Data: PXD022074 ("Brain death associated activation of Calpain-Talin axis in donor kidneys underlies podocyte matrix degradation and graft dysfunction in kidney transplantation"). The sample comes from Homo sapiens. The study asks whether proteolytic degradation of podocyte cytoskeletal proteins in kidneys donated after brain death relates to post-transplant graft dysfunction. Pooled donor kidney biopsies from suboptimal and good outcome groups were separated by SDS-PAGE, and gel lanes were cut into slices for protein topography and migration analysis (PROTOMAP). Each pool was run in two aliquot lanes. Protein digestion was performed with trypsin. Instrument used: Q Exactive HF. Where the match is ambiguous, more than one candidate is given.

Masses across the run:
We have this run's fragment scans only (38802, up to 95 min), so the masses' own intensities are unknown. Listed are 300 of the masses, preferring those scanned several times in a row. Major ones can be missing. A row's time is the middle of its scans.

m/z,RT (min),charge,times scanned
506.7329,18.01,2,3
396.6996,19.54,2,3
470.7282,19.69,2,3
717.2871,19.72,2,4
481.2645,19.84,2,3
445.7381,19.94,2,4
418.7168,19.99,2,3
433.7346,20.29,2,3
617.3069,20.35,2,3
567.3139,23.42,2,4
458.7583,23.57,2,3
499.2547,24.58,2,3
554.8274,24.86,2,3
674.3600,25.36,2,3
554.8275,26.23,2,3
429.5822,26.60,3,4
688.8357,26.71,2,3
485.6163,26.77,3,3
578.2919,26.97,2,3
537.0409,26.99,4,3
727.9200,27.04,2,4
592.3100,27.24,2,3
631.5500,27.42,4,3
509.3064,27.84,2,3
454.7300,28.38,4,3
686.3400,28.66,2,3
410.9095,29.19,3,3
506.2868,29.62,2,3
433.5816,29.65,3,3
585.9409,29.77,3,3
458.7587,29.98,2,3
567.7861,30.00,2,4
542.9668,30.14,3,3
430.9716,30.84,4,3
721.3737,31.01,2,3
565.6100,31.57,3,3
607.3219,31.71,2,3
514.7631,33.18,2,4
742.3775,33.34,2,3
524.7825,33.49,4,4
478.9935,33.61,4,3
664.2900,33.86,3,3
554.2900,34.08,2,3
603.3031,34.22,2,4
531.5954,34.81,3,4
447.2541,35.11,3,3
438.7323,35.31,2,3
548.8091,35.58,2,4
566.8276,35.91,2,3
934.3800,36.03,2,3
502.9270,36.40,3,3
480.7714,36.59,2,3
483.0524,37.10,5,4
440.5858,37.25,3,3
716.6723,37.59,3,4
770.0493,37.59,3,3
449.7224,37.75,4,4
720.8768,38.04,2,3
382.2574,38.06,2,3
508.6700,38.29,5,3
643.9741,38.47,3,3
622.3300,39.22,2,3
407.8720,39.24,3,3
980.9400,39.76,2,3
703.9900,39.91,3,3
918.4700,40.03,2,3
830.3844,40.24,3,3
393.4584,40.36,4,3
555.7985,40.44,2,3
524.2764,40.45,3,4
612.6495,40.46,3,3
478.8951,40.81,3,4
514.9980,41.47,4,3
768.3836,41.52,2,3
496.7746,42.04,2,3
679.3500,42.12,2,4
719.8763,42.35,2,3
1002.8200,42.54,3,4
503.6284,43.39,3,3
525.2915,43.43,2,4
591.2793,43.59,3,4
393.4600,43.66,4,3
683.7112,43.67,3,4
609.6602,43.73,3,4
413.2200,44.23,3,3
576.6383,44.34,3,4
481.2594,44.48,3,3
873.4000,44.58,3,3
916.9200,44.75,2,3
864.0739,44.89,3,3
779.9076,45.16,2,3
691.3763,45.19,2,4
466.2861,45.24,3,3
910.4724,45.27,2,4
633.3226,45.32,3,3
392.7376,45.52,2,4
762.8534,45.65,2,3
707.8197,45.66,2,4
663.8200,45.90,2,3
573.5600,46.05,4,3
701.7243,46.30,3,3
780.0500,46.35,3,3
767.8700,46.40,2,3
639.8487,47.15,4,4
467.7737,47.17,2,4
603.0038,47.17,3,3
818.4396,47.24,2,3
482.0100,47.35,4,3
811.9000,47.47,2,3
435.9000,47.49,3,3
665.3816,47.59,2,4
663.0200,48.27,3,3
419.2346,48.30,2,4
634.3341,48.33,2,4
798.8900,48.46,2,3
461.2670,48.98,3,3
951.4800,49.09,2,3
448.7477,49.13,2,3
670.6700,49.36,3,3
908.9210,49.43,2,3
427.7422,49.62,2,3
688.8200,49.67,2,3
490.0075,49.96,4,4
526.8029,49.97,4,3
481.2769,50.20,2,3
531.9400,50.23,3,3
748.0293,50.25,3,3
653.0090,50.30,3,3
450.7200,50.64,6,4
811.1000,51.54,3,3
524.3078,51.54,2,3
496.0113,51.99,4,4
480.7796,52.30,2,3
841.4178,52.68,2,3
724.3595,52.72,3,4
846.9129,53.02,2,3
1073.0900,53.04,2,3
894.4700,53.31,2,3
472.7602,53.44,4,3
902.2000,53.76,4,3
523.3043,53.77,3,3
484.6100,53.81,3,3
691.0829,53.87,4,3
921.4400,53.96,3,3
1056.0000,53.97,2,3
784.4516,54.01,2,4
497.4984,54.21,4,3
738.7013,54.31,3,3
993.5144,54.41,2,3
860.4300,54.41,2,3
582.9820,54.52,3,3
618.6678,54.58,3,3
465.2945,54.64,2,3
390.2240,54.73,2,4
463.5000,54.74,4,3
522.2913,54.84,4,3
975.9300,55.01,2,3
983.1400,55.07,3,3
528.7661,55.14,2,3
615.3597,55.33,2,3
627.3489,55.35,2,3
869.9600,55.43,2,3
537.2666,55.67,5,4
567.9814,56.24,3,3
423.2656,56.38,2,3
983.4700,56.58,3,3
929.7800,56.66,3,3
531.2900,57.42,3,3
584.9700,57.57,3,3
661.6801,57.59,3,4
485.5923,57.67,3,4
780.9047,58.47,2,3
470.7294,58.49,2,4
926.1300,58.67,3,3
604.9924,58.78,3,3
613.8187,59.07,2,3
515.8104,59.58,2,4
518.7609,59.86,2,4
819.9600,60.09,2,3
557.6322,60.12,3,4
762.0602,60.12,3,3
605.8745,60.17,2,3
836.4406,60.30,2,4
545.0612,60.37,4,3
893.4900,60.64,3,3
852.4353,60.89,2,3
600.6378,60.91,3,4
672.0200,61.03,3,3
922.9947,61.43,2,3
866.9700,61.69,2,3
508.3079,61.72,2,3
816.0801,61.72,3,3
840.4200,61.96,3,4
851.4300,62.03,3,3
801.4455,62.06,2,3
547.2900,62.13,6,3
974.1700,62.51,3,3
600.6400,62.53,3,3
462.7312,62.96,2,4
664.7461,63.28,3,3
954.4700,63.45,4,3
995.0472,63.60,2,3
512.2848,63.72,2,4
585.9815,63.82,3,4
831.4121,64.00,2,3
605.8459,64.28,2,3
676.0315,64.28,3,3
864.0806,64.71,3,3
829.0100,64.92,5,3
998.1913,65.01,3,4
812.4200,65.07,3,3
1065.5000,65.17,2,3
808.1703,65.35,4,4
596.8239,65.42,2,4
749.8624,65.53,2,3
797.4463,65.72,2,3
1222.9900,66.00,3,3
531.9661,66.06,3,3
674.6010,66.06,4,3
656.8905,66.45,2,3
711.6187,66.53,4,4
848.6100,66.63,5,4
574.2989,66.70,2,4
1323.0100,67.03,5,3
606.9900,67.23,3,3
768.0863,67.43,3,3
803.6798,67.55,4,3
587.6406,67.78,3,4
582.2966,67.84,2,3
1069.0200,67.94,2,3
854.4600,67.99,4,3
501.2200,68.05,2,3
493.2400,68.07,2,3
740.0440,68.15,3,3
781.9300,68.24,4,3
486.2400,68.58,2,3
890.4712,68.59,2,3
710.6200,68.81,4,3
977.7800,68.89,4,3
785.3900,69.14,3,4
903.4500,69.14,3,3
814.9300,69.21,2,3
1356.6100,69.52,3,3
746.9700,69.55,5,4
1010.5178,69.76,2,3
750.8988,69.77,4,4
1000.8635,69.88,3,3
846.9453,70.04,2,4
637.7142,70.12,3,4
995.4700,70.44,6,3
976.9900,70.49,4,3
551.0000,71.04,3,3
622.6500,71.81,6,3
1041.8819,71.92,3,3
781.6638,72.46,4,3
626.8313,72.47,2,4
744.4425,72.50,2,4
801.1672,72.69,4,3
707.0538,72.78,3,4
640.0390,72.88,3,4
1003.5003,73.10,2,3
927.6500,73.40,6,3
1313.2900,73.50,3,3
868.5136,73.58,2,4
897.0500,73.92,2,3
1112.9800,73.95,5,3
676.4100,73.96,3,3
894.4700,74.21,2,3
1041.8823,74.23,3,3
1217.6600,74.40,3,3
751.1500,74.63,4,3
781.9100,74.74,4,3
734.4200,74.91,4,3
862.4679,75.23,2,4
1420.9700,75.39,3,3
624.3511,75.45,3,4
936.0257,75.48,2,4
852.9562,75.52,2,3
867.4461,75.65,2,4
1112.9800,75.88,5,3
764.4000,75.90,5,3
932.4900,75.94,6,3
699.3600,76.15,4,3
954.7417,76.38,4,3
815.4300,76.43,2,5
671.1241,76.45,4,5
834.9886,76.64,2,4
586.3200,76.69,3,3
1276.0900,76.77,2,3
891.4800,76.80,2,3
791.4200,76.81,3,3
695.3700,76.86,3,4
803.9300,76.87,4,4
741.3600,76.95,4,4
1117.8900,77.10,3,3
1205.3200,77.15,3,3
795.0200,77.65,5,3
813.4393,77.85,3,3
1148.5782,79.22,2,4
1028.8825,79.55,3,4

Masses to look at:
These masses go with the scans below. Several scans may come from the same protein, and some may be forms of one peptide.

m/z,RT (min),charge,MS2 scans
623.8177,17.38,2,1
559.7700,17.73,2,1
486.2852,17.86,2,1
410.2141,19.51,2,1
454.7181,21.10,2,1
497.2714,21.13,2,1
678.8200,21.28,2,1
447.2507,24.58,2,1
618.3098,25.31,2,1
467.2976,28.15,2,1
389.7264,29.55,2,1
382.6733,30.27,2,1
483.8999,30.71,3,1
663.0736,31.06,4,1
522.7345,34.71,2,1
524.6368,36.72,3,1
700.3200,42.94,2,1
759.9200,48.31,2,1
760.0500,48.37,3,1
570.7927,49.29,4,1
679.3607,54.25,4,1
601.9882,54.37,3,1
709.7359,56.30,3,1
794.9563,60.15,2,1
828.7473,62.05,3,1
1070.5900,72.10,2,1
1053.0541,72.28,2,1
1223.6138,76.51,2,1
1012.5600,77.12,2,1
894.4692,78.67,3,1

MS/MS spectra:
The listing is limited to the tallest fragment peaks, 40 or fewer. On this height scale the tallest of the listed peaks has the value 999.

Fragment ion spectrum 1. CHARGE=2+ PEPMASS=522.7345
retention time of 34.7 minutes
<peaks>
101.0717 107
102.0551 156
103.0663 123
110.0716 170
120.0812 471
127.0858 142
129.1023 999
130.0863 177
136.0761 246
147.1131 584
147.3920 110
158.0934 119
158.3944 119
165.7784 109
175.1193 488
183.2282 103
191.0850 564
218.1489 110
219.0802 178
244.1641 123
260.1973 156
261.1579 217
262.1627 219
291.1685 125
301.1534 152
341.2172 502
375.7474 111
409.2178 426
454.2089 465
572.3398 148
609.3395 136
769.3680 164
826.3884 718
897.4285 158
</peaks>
Annotation: 175.1193 is y1 +R | 409.2178 is y3 +SF | 609.3395 is y5 +SL | 769.3680 is y6 +C(cam) | 826.3884 is y7 +G | 897.4285 is y8 +A | 219.0802 is b2 +M(ox)A | 158.0934 is y1-NH3 | 191.0850 is a2 | 120.0812 is immonium F
Candidates:
* M(ox)AGC(cam)SLSFR, 0.99

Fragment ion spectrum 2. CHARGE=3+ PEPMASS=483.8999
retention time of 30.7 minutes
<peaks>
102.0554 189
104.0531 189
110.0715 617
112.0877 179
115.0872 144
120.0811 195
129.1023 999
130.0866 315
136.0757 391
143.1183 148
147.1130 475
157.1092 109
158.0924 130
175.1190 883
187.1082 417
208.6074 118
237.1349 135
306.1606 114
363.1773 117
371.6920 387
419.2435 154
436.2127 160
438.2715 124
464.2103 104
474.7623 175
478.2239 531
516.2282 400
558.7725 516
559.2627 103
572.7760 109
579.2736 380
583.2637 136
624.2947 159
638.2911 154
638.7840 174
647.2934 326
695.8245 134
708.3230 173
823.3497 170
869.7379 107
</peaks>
Annotation: 175.1190 is y1 +R | 306.1606 is y2 +M | 419.2435 is y3 +L | 579.2736 is y4 +C(cam) | 708.3230 is y5 +E | 823.3497 is y6 +D | 583.2637 is y8^2 +WR | 647.2934 is y9^2 +Q | 371.6920 is b5^2 | 436.2127 is b6^2 +E | 516.2282 is b7^2 +C(cam) | 572.7760 is b8^2 +L | 638.2911 is b9^2 +M | 157.1092 is y1-H2O | 158.0924 is y1-NH3 | 638.7840 is y9-NH3^2 | 363.1773 is b5-NH3^2 | 478.2239 is p-NH3^3 | 102.0554 is immonium E | 104.0531 is immonium M | 112.0877 is immonium R-NH3
Candidates:
* RQWRDEC(cam)LMR, 0.99

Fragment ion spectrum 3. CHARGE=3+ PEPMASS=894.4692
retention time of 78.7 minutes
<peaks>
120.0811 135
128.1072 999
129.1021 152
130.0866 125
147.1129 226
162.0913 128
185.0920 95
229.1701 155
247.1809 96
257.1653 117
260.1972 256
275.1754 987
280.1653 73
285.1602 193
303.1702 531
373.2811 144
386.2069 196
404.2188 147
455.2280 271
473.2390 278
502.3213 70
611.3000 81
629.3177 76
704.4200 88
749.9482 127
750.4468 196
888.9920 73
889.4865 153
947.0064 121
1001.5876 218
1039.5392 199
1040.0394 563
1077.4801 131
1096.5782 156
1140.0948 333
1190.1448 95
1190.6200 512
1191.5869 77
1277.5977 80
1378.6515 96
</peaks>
Annotation: 147.1129 is y1 +K | 260.1972 is y2 +L | 373.2811 is y3 +I | 502.3213 is y4 +E | 704.4200 is y6 +TT | 1001.5876 is y9 +PSI | 749.9482 is y13^2 | 888.9920 is y15^2 +YD | 1039.5392 is y18^2 +GED | 303.1702 is b2 +(ac)-IF | 404.2188 is b3 +T | 129.1021 is y1-H2O | 130.0866 is y1-NH3 | 285.1602 is b2-H2O | 386.2069 is b3-H2O | 473.2390 is b4-H2O | 128.1072 is a1 | 275.1754 is a2 | 185.0920 is int PS | 629.3177 is int PSITTE | 120.0811 is immonium F | 750.4468 is y13^2 isotope | 889.4865 is y15^2 isotope
Candidates:
* (ac)-IFTSIGEDYDERVLPSITTEILK, 0.85

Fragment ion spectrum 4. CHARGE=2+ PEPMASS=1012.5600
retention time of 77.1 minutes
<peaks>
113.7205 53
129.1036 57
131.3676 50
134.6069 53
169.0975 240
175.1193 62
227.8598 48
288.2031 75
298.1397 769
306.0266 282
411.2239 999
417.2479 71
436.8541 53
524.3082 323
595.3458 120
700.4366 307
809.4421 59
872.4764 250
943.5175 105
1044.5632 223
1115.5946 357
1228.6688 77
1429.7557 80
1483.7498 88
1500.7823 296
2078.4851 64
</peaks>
Annotation: 175.1193 is y1 +R | 288.2031 is y2 +L | 417.2479 is y3 +E | 700.4366 is y6 +GLI | 872.4764 is y8 +GD | 943.5175 is y9 +A | 1044.5632 is y10 +T | 1115.5946 is y11 +A | 1228.6688 is y12 +L | 1429.7557 is y14 +NS | 1500.7823 is y15 +A | 169.0975 is b2 +(+26)-AA | 298.1397 is b3 +E | 411.2239 is b4 +L | 524.3082 is b5 +I | 595.3458 is b6 +A | 1483.7498 is y15-NH3
Candidates:
* (+26)-AAELIANSLATAGDGLIELR, 0.90

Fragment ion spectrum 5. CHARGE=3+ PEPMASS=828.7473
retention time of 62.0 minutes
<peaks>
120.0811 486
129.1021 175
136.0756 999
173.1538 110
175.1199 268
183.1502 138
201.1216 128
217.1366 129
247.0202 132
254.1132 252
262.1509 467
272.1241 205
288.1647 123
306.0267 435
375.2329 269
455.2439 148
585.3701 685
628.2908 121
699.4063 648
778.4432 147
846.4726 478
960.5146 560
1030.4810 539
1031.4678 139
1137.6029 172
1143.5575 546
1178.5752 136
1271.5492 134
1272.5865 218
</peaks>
Annotation: 175.1199 is y1 +R | 262.1509 is y2 +S | 375.2329 is y3 +I | 585.3701 is y5 +PI | 699.4063 is y6 +N | 846.4726 is y7 +F | 960.5146 is y8 +N | 1178.5752 is y10 +AM(ox) | 1030.4810 is b9 | 1143.5575 is b10 +L | 201.1216 is int IS | 120.0811 is immonium F | 136.0756 is immonium Y
Candidates:
* KGWEVVESDLYAM(ox)NFNPIISR, 0.99

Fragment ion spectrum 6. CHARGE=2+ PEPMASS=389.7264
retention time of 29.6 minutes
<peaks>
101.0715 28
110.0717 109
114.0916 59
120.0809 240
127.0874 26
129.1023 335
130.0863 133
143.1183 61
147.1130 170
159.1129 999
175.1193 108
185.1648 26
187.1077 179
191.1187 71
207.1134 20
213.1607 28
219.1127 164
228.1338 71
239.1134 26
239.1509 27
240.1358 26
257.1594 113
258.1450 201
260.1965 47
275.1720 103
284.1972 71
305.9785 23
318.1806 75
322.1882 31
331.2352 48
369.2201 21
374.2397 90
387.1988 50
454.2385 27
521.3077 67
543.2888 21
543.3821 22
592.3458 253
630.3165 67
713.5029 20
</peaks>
Annotation: 147.1130 is y1 +K | 275.1720 is y2 +Q | 374.2397 is y3 +V | 521.3077 is y4 +F | 592.3458 is y5 +A | 187.1077 is b2 +SV | 258.1450 is b3 +A | 129.1023 is y1-H2O | 130.0863 is y1-NH3 | 257.1594 is y2-H2O | 240.1358 is b3-H2O | 387.1988 is b4-H2O | 159.1129 is a2 | 191.1187 is int AF-CO | 219.1127 is int AF | 228.1338 is int VQ | 318.1806 is int VAF | 101.0715 is immonium Q | 120.0809 is immonium F
Candidates:
* SVAFVQK, 0.99

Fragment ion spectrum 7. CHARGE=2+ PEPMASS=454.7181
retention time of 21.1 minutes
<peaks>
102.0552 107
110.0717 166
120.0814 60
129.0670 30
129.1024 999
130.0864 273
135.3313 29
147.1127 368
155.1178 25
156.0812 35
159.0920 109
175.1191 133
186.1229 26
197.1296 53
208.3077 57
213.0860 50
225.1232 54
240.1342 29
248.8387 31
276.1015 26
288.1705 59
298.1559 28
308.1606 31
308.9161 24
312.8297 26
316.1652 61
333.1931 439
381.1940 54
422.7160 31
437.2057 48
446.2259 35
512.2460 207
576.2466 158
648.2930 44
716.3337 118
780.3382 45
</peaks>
Annotation: 147.1127 is y1 +K | 333.1931 is y2 +W | 780.3382 is y7 | 186.1229 is b2 +KG | 576.2466 is b6 | 129.1024 is y1-H2O | 130.0864 is y1-NH3 | 316.1652 is y2-NH3 | 716.3337 is y7-CH4SO | 512.2460 is b6-CH4SO | 276.1015 is int GM(ox)A | 159.0920 is immonium W
Candidates:
* KGM(ox)AGDWK, 0.99

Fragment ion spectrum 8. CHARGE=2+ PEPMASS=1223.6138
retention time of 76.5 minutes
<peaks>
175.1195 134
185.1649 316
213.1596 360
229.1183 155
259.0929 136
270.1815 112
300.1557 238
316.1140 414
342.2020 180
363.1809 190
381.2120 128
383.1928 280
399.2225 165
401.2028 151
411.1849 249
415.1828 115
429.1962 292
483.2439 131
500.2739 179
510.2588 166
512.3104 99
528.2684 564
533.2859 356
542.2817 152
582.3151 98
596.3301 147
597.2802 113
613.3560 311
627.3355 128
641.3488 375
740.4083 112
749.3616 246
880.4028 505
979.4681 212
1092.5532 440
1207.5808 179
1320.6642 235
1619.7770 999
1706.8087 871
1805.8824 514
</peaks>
Annotation: 175.1195 is y1 +R | 363.1809 is y3 +GM | 533.2859 is y5 +GL | 749.3616 is y7 +SE | 880.4028 is y8 +M | 979.4681 is y9 +V | 1092.5532 is y10 +L | 1207.5808 is y11 +D | 1320.6642 is y12 +L | 1619.7770 is y15 +PSD | 1706.8087 is y16 +S | 1805.8824 is y17 +V | 213.1596 is b2 +LV | 342.2020 is b3 +E | 528.2684 is b5 +EG | 641.3488 is b6 +I | 510.2588 is b5-H2O | 185.1649 is a2 | 500.2739 is a5 | 613.3560 is a6 | 229.1183 is int VE | 259.0929 is int EE | 270.1815 is int GIV | 300.1557 is int EGI | 316.1140 is int EEG | 399.2225 is int EGIV | 415.1828 is int VEEG | 429.1962 is int EEGI
Candidates:
* LVEEGIVSPSDLDLVMSEGLGMR, 0.98

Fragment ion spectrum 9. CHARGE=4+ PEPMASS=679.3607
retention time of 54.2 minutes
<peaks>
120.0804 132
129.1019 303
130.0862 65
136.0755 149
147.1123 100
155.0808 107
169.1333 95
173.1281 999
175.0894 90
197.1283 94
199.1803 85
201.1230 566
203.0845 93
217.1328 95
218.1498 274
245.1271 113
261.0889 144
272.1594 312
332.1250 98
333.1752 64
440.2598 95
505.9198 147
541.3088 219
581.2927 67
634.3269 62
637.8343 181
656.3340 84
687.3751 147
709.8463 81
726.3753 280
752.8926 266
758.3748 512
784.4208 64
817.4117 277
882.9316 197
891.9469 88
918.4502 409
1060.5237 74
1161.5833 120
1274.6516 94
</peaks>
Annotation: 440.2598 is y4 | 541.3088 is y5 +T | 656.3340 is y6 +D | 784.4208 is y7 +K | 1274.6516 is y11 | 709.8463 is y13^2 +SG | 758.3748 is y14^2 +P | 505.9198 is y14^3 | 891.9469 is y17^2 +PGI | 197.1283 is b2 +VP | 726.3753 is y14-CH4SO^2 | 169.1333 is a2 | 120.0804 is immonium F
Candidates:
* VPFLEFKAPGIPSGM(ox)ETLKDTPAPR, 0.90

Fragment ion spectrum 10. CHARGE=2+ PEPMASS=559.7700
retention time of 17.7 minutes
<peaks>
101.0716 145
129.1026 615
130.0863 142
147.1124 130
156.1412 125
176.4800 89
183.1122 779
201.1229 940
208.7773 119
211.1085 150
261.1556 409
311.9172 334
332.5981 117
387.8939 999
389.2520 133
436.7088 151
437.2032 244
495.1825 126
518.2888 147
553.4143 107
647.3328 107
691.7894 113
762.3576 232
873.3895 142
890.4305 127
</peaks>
Annotation: 147.1124 is y1 +K | 261.1556 is y2 +N | 389.2520 is y3 +K | 518.2888 is y4 +E | 647.3328 is y5 +E | 762.3576 is y6 +D | 890.4305 is y7 +Q | 129.1026 is y1-H2O | 130.0863 is y1-NH3 | 873.3895 is y7-NH3 | 436.7088 is y7-H2O^2 | 437.2032 is y7-NH3^2 | 211.1085 is b2-H2O | 201.1229 is a2 | 101.0716 is immonium Q
Candidates:
* EVQDEEKNK, 0.99

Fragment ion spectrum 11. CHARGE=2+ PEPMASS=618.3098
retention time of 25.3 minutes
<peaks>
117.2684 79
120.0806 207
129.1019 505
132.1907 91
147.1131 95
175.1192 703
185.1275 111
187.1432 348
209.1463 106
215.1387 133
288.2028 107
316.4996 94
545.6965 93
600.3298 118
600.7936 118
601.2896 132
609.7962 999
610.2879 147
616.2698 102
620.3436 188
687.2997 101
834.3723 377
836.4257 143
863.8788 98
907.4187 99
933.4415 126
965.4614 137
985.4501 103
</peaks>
Annotation: 175.1192 is y1 +R | 620.3436 is y5 | 836.4257 is y7 +SE | 965.4614 is y8 +E | 616.2698 is b5 | 687.2997 is b6 +A | 834.3723 is b7 +F | 933.4415 is b8 +V | 609.7962 is p-NH3^2 | 120.0806 is immonium F
Candidates:
* NRESEAFVQR, 0.99

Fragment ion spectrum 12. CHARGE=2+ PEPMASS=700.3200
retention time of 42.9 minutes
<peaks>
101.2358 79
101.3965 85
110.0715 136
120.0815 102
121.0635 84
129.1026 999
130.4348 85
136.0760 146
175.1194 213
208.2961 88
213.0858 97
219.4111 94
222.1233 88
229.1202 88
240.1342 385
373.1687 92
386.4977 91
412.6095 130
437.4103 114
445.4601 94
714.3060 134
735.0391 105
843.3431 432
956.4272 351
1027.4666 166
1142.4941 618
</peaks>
Annotation: 175.1194 is y1 +R | 714.3060 is y5 | 843.3431 is y6 +E | 956.4272 is y7 +I | 1027.4666 is y8 +A | 1142.4941 is y9 +D | 373.1687 is b3 +EKD | 240.1342 is b2-H2O | 120.0815 is immonium F
Candidates:
* EKDAIEC(cam)FMTR, 0.99

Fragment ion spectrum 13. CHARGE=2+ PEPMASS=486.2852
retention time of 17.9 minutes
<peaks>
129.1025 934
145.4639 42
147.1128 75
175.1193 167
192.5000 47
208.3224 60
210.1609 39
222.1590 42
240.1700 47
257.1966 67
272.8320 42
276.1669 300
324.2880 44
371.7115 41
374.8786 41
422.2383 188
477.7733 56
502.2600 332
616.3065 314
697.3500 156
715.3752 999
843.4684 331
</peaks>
Annotation: 175.1193 is y1 +R | 276.1669 is y2 +T | 502.2600 is y4 +PE | 616.3065 is y5 +N | 715.3752 is y6 +V | 843.4684 is y7 +K | 422.2383 is y7^2 | 257.1966 is b2 +KK | 240.1700 is b2-NH3 | 477.7733 is p-NH3^2
Candidates:
* KKVNPETR, 0.99

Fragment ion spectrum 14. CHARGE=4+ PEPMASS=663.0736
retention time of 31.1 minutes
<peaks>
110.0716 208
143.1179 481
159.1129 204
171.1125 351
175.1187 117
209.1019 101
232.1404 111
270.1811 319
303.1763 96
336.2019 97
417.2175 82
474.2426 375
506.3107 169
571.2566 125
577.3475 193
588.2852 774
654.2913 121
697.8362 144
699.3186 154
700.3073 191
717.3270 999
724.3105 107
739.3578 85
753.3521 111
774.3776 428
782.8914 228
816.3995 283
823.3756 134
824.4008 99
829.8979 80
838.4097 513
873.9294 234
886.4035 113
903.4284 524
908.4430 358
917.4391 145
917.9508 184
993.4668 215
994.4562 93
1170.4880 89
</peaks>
Annotation: 175.1187 is y1 +R | 232.1404 is y2 +G | 303.1763 is y3 +A | 417.2175 is y4 +N | 474.2426 is y5 +G | 588.2852 is y6 +N | 717.3270 is y7 +E | 816.3995 is y8 +V | 903.4284 is y9 +S | 171.1125 is b2 +AV | 270.1811 is b3 +V | 506.3107 is b5 +VH | 577.3475 is b6 +A | 993.4668 is b10 | 774.3776 is b16^2 | 838.4097 is b17^2 +Q | 873.9294 is b18^2 +A | 917.4391 is b19^2 +S | 571.2566 is y6-NH3 | 699.3186 is y7-H2O | 700.3073 is y7-NH3 | 886.4035 is y9-NH3 | 829.8979 is b17-NH3^2 | 908.4430 is b19-H2O^2 | 143.1179 is a2 | 209.1019 is int HA | 336.2019 is int VVH | 110.0716 is immonium H
Candidates:
* AVVVHAGEDDLGRGGNQASVENGNAGR, 0.99

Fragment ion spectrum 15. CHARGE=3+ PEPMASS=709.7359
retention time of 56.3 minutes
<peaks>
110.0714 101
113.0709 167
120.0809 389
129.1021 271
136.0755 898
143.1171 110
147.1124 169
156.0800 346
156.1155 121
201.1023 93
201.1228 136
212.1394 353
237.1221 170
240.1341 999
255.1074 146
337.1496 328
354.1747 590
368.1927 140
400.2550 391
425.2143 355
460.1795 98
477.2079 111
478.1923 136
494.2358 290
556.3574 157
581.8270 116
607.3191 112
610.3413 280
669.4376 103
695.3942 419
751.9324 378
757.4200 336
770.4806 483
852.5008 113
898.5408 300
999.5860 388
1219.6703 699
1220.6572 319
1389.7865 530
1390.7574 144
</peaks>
Annotation: 147.1124 is y1 +K | 400.2550 is y4 +PGV | 556.3574 is y5 +R | 669.4376 is y6 +L | 770.4806 is y7 +T | 898.5408 is y8 +Q | 999.5860 is y9 +T | 581.8270 is y10^2 +Y | 1219.6703 is y11 +G | 610.3413 is y11^2 | 1389.7865 is y13 +GL | 695.3942 is y13^2 | 751.9324 is y14^2 +I | 240.1341 is b2 +(+26)-VN | 354.1747 is b3 +N | 425.2143 is b4 +A | 129.1021 is y1-H2O | 337.1496 is b3-NH3 | 494.2358 is b5-H2O | 607.3191 is b6-H2O | 212.1394 is a2 | 201.1228 is int SL | 136.0755 is immonium Y
Candidates:
* (+26)-VNNASLIGLGYTQTLRPGVK, 0.90

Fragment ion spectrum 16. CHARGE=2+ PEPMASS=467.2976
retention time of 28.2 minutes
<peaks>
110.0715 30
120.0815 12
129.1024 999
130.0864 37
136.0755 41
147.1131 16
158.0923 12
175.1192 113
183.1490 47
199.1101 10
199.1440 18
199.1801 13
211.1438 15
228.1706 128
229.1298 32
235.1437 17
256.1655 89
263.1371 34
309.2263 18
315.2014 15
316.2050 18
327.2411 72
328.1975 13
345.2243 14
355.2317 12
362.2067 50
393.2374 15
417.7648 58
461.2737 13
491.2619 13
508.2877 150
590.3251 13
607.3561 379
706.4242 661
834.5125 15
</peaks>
Annotation: 175.1192 is y1 +R | 345.2243 is y3 +VA | 508.2877 is y4 +Y | 607.3561 is y5 +V | 706.4242 is y6 +V | 834.5125 is y7 +K | 417.7648 is y7^2 | 228.1706 is b2 +VK | 327.2411 is b3 +V | 158.0923 is y1-NH3 | 229.1298 is y2-NH3 | 328.1975 is y3-NH3 | 491.2619 is y4-NH3 | 590.3251 is y5-NH3 | 211.1438 is b2-NH3 | 309.2263 is b3-H2O | 199.1440 is int VV | 235.1437 is int VY-CO | 263.1371 is int VY | 362.2067 is int VVY | 461.2737 is int VVYV | 136.0755 is immonium Y
Candidates:
* VKVVYVAR, 0.99

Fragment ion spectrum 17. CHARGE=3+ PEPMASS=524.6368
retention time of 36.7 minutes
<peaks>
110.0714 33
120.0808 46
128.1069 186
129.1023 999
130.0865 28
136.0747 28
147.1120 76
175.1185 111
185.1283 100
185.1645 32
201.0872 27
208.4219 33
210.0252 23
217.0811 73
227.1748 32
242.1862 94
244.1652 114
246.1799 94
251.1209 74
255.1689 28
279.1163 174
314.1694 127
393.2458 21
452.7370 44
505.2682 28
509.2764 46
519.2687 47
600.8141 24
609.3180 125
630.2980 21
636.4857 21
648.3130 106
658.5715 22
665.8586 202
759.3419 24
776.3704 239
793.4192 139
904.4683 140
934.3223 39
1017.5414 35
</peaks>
Annotation: 175.1185 is y1 +R | 519.2687 is y4 +C(cam)LA | 648.3130 is y5 +E | 776.3704 is y6 +Q | 904.4683 is y7 +K | 452.7370 is y7^2 | 1017.5414 is y8 +L | 509.2764 is y8^2 | 609.3180 is y10^2 +AE | 665.8586 is y11^2 +L | 242.1862 is b2 +LK | 630.2980 is y5-H2O | 759.3419 is y6-NH3 | 314.1694 is int LAE
Candidates:
* LKLAELKQEC(cam)LAR, 0.99

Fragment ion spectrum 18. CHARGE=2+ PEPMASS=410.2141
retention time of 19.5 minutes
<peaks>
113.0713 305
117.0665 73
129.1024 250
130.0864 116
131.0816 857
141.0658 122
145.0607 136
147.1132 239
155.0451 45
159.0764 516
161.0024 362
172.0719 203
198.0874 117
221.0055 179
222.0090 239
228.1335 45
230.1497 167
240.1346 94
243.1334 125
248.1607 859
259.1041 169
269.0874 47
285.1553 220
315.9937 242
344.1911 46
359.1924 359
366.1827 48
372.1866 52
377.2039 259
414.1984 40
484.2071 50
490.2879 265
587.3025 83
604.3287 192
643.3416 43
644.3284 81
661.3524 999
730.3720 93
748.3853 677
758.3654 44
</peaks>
Annotation: 147.1132 is y1 +K | 248.1607 is y2 +T | 377.2039 is y3 +E | 490.2879 is y4 +L | 604.3287 is y5 +N | 661.3524 is y6 +G | 748.3853 is y7 +S | 159.0764 is b2 +AS | 129.1024 is y1-H2O | 130.0864 is y1-NH3 | 230.1497 is y2-H2O | 359.1924 is y3-H2O | 587.3025 is y5-NH3 | 643.3416 is y6-H2O | 644.3284 is y6-NH3 | 730.3720 is y7-H2O | 366.1827 is y7-NH3^2 | 141.0658 is b2-H2O | 198.0874 is b3-H2O | 131.0816 is a2 | 117.0665 is int SG-CO | 145.0607 is int SG | 172.0719 is int GN | 228.1335 is int NL | 243.1334 is int LE | 259.1041 is int SGN | 285.1553 is int GNL | 372.1866 is int SGNL | 414.1984 is int GNLE
Candidates:
* ASGNLETK, 0.99

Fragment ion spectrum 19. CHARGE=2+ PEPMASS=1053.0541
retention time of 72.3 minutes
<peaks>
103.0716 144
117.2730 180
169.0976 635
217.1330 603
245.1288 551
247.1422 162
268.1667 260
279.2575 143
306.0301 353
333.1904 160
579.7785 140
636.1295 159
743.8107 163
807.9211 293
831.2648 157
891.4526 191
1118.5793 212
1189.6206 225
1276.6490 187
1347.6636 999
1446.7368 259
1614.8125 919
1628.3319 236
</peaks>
Annotation: 891.4526 is y7 | 1118.5793 is y9 +NI | 1189.6206 is y10 +A | 1276.6490 is y11 +S | 1347.6636 is y12 +A | 1446.7368 is y13 +V | 807.9211 is y15^2 +PA | 247.1422 is b2 +FV | 268.1667 is int PAV
Candidates:
* FVPFPAVASANIC(cam)NVVLMR, 0.90

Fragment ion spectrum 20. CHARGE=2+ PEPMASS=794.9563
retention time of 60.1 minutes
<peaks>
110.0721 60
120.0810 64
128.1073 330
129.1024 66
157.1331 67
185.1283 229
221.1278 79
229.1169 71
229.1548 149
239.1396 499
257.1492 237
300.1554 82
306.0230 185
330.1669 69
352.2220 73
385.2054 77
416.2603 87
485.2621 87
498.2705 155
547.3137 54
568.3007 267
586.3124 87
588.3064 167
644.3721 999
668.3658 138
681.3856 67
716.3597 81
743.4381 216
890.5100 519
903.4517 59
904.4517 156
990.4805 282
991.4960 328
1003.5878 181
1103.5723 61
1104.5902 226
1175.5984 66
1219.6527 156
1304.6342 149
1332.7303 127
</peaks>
Annotation: 547.3137 is y5 | 644.3721 is y6 +P | 743.4381 is y7 +V | 890.5100 is y8 +F | 1003.5878 is y9 +I | 1219.6527 is y11 +DT | 1332.7303 is y12 +L | 257.1492 is b2 +(ac)-LT | 485.2621 is b4 +LD | 586.3124 is b5 +T | 129.1024 is y1-H2O | 239.1396 is b2-H2O | 352.2220 is b3-H2O | 568.3007 is b5-H2O | 681.3856 is b6-H2O | 128.1073 is a1 | 229.1548 is a2 | 229.1169 is int LD | 330.1669 is int TLD | 120.0810 is immonium F
Candidates:
* (ac)-LTLDTIFVPNTGKK, 0.85

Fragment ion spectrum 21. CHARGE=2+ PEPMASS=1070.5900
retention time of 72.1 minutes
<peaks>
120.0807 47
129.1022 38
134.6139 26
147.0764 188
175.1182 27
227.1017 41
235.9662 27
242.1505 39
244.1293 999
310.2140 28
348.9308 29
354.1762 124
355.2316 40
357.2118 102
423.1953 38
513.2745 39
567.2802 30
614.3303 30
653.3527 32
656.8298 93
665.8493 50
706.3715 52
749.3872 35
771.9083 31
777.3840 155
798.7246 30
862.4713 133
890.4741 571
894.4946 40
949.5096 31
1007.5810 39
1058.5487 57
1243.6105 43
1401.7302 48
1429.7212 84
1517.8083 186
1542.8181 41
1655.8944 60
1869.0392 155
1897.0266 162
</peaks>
Annotation: 147.0764 is y1 +Q | 244.1293 is y2 +P | 357.2118 is y3 +L | 513.2745 is b4 | 614.3303 is b5 +T | 777.3840 is b6 +Y | 890.4741 is b7 +L | 1058.5487 is b9 +PA | 1243.6105 is b11 +GQ | 665.8493 is b12^2 +S | 1429.7212 is b13 +V | 1542.8181 is b14 +L | 771.9083 is b14^2 | 1655.8944 is b15 +L | 1897.0266 is b17 +QL | 227.1017 is y2-NH3 | 1007.5810 is y9-H2O | 656.8298 is b12-H2O^2 | 706.3715 is b13-H2O^2 | 749.3872 is a6 | 862.4713 is a7 | 1869.0392 is a17 | 242.1505 is int LQ | 354.1762 is int PAGQ | 355.2316 is int LLQ
Candidates:
* (ac)-SRNITYLPAGQSVLLQLPQ, 0.85

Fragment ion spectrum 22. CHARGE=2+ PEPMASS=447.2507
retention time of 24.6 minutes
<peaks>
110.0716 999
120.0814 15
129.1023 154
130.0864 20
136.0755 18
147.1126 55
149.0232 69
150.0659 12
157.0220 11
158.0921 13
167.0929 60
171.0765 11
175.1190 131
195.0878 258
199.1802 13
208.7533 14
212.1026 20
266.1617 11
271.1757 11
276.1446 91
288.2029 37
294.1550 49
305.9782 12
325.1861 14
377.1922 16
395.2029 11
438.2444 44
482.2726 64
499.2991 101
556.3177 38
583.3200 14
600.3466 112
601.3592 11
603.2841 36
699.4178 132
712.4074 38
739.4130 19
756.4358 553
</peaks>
Annotation: 175.1190 is y1 +R | 288.2029 is y2 +L | 499.2991 is y4 +PN | 600.3466 is y5 +T | 699.4178 is y6 +V | 756.4358 is y7 +G | 195.0878 is b2 +HG | 294.1550 is b3 +V | 395.2029 is b4 +T | 158.0921 is y1-NH3 | 271.1757 is y2-NH3 | 482.2726 is y4-NH3 | 583.3200 is y5-NH3 | 739.4130 is y7-NH3 | 276.1446 is b3-H2O | 377.1922 is b4-H2O | 167.0929 is a2 | 266.1617 is a3 | 438.2444 is p-H2O^2 | 212.1026 is int PN | 325.1861 is int PNL | 110.0716 is immonium H
Candidates:
* HGVTPNLR, 0.99

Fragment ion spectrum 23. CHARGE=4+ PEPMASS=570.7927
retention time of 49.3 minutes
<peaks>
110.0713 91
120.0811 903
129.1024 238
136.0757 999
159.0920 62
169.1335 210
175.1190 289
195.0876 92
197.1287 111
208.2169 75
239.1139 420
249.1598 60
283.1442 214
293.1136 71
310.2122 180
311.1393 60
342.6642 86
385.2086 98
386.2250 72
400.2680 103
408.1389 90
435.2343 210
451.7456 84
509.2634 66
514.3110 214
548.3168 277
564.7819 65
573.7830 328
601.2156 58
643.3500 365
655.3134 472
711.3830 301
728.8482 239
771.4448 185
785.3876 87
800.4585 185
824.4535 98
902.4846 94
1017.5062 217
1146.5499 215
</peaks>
Annotation: 175.1190 is y1 +R | 400.2680 is y3 +PK | 514.3110 is y4 +N | 643.3500 is y5 +E | 771.4448 is y6 +K | 386.2250 is y6^2 | 902.4846 is y7 +M | 451.7456 is y7^2 | 1017.5062 is y8 +D | 509.2634 is y8^2 | 1146.5499 is y9 +E | 573.7830 is y9^2 | 655.3134 is y10^2 +Y | 728.8482 is y11^2 +F | 785.3876 is y12^2 +L | 239.1139 is b2 +TH | 435.2343 is b4 +PV | 548.3168 is b5 +L | 711.3830 is b6 +Y | 824.4535 is b7 +L | 564.7819 is y9-H2O^2 | 169.1335 is int PV-CO | 197.1287 is int PV | 283.1442 is int FY-CO | 293.1136 is int YE | 310.2122 is int PVL | 311.1393 is int FY | 408.1389 is int YED | 110.0713 is immonium H | 120.0811 is immonium F | 136.0757 is immonium Y
Candidates:
* THPVLYLFYEDMKENPKR, 0.99

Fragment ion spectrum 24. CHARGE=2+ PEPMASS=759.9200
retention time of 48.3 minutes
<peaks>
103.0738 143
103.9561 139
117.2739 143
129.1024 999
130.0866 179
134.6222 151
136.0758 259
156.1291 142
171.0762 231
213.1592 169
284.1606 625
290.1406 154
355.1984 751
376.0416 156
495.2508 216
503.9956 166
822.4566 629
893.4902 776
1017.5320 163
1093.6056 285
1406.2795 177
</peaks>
Annotation: 822.4566 is y8 | 893.4902 is y9 +A | 1093.6056 is y11 +SL | 171.0762 is b2 +(ac)-AG | 284.1606 is b3 +L | 355.1984 is b4 +A | 495.2508 is b6-H2O | 213.1592 is int IV
Candidates:
* (ac)-AGLAASLAGPHSIVGR, 0.40

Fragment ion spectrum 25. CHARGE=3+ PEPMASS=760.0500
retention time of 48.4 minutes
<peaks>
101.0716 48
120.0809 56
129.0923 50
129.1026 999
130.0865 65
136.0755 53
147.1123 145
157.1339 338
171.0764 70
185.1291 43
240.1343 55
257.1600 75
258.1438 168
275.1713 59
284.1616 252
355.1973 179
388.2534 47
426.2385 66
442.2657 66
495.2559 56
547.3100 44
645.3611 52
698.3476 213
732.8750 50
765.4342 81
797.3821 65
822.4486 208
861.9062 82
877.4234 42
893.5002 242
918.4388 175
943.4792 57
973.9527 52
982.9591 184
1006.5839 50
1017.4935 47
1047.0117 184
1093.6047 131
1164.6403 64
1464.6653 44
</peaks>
Annotation: nothing assigned
Candidates: no confident match

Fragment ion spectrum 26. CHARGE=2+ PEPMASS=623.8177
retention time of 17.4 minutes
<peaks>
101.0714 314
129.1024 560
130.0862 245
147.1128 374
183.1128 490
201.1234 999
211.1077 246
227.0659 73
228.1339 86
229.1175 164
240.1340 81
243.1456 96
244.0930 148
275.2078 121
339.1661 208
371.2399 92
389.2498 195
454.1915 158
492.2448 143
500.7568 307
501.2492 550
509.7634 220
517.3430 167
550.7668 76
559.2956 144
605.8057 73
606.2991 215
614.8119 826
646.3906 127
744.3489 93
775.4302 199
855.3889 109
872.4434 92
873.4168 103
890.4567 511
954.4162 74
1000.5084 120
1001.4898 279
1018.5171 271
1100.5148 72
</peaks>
Relative to scan 10, the neutral mass is about 128.10 Da heavier. Shared peaks include scan 10's y1. Shifted by that mass: that scan's y2 to 389.2498 (y3 here), y3 to 517.3430 (y4 here), y4 to 646.3906 (y5 here), y5 to 775.4302 (y6 here), y6 to 890.4567 (y7 here).
Annotation: 147.1128 is y1 +K | 275.2078 is y2 +K | 389.2498 is y3 +N | 517.3430 is y4 +K | 646.3906 is y5 +E | 775.4302 is y6 +E | 890.4567 is y7 +D | 1018.5171 is y8 +Q | 509.7634 is y8^2 | 559.2956 is y9^2 +V | 229.1175 is b2 +EV | 1100.5148 is b9 | 550.7668 is b9^2 | 129.1024 is y1-H2O | 130.0862 is y1-NH3 | 371.2399 is y3-H2O | 872.4434 is y7-H2O | 1000.5084 is y8-H2O | 1001.4898 is y8-NH3 | 500.7568 is y8-H2O^2 | 501.2492 is y8-NH3^2 | 211.1077 is b2-H2O | 339.1661 is b3-H2O | 454.1915 is b4-H2O | 954.4162 is b8-H2O | 201.1234 is a2 | 614.8119 is p-H2O^2 | 228.1339 is int VQ | 243.1456 is int KN | 244.0930 is int QD | 101.0714 is immonium Q
Candidates:
* EVQDEEKNKK, 0.99

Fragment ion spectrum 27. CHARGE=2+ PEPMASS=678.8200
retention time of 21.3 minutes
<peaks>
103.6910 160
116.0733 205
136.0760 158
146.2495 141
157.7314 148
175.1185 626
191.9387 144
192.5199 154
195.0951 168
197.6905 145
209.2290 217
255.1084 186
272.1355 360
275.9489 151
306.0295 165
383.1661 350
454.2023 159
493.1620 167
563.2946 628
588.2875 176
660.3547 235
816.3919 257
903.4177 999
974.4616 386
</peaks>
Annotation: 175.1185 is y1 +R | 588.2875 is y6 | 816.3919 is y8 +VE | 903.4177 is y9 +S | 974.4616 is y10 +A | 255.1084 is b3 +(+26)-GGN | 383.1661 is b4 +Q | 454.2023 is b5 +A
Candidates:
* (+26)-GGNQASVENGNAGR, 0.40

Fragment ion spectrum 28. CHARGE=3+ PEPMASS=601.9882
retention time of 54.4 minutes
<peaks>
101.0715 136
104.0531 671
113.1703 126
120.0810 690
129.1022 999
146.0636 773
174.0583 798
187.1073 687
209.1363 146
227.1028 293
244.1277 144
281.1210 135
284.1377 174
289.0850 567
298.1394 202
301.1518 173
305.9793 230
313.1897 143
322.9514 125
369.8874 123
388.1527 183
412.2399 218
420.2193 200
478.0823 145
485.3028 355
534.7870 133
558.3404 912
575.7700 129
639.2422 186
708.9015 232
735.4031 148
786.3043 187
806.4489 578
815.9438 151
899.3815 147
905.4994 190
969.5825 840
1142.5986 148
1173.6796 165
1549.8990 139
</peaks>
Annotation: 558.3404 is y4 | 969.5825 is y8 | 485.3028 is y8^2 | 1173.6796 is y10 +GF | 708.9015 is y13^2 +SGV | 815.9438 is y15^2 +DV | 174.0583 is b1 +(ac)-M | 289.0850 is b2 +D | 388.1527 is b3 +V | 129.1022 is y1-H2O | 146.0636 is a1 | 187.1073 is int VS | 244.1277 is int VSG | 284.1377 is int PW | 301.1518 is int SGVG | 104.0531 is immonium M | 120.0810 is immonium F
Candidates:
* (ac)-MDVSGVGFPSKVPWKK, 0.90

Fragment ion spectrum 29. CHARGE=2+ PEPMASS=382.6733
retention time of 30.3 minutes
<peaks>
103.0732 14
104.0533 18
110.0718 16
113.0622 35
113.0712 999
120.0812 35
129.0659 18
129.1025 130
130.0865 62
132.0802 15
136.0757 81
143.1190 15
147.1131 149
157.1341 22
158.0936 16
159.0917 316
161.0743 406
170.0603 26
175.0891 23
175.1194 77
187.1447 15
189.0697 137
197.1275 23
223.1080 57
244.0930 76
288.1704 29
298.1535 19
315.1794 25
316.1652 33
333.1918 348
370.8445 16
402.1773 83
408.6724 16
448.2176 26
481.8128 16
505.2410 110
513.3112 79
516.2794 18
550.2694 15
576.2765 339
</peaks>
Annotation: 147.1131 is y1 +K | 333.1918 is y2 +W | 448.2176 is y3 +D | 505.2410 is y4 +G | 576.2765 is y5 +A | 189.0697 is b2 +GM | 129.1025 is y1-H2O | 130.0865 is y1-NH3 | 315.1794 is y2-H2O | 316.1652 is y2-NH3 | 161.0743 is a2 | 129.0659 is int AG | 244.0930 is int AGD | 104.0533 is immonium M | 159.0917 is immonium W
Candidates:
* GMAGDWK, 0.99

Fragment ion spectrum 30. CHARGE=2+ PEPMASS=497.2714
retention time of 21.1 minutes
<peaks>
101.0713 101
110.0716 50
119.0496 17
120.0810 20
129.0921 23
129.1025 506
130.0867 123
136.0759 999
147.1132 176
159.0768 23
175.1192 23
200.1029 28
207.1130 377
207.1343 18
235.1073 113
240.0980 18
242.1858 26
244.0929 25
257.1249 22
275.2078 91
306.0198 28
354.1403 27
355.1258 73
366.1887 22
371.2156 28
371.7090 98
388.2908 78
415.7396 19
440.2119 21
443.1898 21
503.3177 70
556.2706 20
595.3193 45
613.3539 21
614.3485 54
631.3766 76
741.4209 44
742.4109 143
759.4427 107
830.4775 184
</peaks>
Annotation: 147.1132 is y1 +K | 275.2078 is y2 +K | 388.2908 is y3 +L | 503.3177 is y4 +D | 631.3766 is y5 +Q | 830.4775 is y7 +AQ | 415.7396 is y7^2 | 235.1073 is b2 +YA | 129.1025 is y1-H2O | 130.0867 is y1-NH3 | 614.3485 is y5-NH3 | 741.4209 is y6-H2O | 742.4109 is y6-NH3 | 371.2156 is y6-H2O^2 | 371.7090 is y6-NH3^2 | 207.1130 is a2 | 200.1029 is int AQ | 242.1858 is int LK | 244.0929 is int QD | 257.1249 is int QQ | 443.1898 is int AQQD | 101.0713 is immonium Q | 136.0759 is immonium Y
Candidates:
* YAQQDLKK, 0.99

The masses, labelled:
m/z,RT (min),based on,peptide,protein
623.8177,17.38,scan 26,EVQDEEKNKK,NQO1
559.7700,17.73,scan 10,EVQDEEKNK,NQO1
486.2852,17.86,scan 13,KKVNPETR,SURF1
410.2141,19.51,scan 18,ASGNLETK,VDAC3
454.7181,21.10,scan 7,KGM(ox)AGDWK,SULT1A1 (or a close relative)
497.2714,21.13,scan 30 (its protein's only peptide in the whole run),YAQQDLKK,TSPAN4 (rests on one peptide)
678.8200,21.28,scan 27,(+26)-GGNQASVENGNAGR (only a guess),"SOD3, if the peptide is right"
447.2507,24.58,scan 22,HGVTPNLR,AFMID
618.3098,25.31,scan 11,NRESEAFVQR,TIMM29
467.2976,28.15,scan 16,VKVVYVAR,SULT1A1 (or a close relative)
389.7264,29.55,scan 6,SVAFVQK,AFMID
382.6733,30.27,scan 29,GMAGDWK,SULT1A1 (or a close relative)
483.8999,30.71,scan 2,RQWRDEC(cam)LMR,CRYL1
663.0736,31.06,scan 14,AVVVHAGEDDLGRGGNQASVENGNAGR,SOD3
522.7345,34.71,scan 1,M(ox)AGC(cam)SLSFR,SULT1A1 (or a close relative)
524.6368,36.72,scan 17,LKLAELKQEC(cam)LAR,SARNP
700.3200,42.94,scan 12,EKDAIEC(cam)FMTR,ABHD17B
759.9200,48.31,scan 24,(ac)-AGLAASLAGPHSIVGR (only a guess),"SOD3, if the peptide is right"
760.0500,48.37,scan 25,unassigned,-
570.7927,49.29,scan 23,THPVLYLFYEDMKENPKR,SULT1A1 (or a close relative)
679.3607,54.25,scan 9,VPFLEFKAPGIPSGM(ox)ETLKDTPAPR,SULT1A1
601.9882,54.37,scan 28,(ac)-MDVSGVGFPSKVPWKK,AFMID
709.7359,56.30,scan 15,(+26)-VNNASLIGLGYTQTLRPGVK,VDAC3
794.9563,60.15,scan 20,(ac)-LTLDTIFVPNTGKK,VDAC3
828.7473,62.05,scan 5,KGWEVVESDLYAM(ox)NFNPIISR,NQO1
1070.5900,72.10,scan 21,(ac)-SRNITYLPAGQSVLLQLPQ,PHB1
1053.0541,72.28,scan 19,FVPFPAVASANIC(cam)NVVLMR,SFXN5
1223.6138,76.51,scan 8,LVEEGIVSPSDLDLVMSEGLGMR,CRYL1
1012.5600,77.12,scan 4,(+26)-AAELIANSLATAGDGLIELR,PHB1
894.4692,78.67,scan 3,(ac)-IFTSIGEDYDERVLPSITTEILK,PHB1

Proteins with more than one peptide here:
- Scans 1, 7, 9, 16, 23 and 29: 6 peptides of Sulfotransferase 1A1 (SULT1A1, P50225). These scans cover residues 79-103, 123-130, 185-202, 258-265 and 284-292 of its 295 residues. 5 of the peptides could also come from a close relative.
- Scans 2 and 8: 2 peptides of Lambda-crystallin homolog (CRYL1, Q9Y2S2). These scans cover residues 209-231 and 299-308 of its 319 residues.
- Scans 3, 4 and 21: 3 peptides of Prohibitin 1 (PHB1, P35232). These scans cover residues 106-128, 220-239 and 254-272 of its 272 residues.
- Scans 5, 10 and 26: 3 peptides of NAD(P)H dehydrogenase [quinone] 1 (NQO1, P15559). These scans cover residues 33-53 and 242-251 of its 274 residues.
- Scans 6, 22 and 28: 3 peptides of Kynurenine formamidase (AFMID, Q63HM1). These scans cover residues 2-17, 144-150 and 181-188 of its 303 residues.
- Scans 15, 18 and 20: 3 peptides of Non-selective voltage-gated ion channel VDAC3 (VDAC3, Q9Y277). These scans cover residues 54-61, 97-110 and 237-256 of its 283 residues.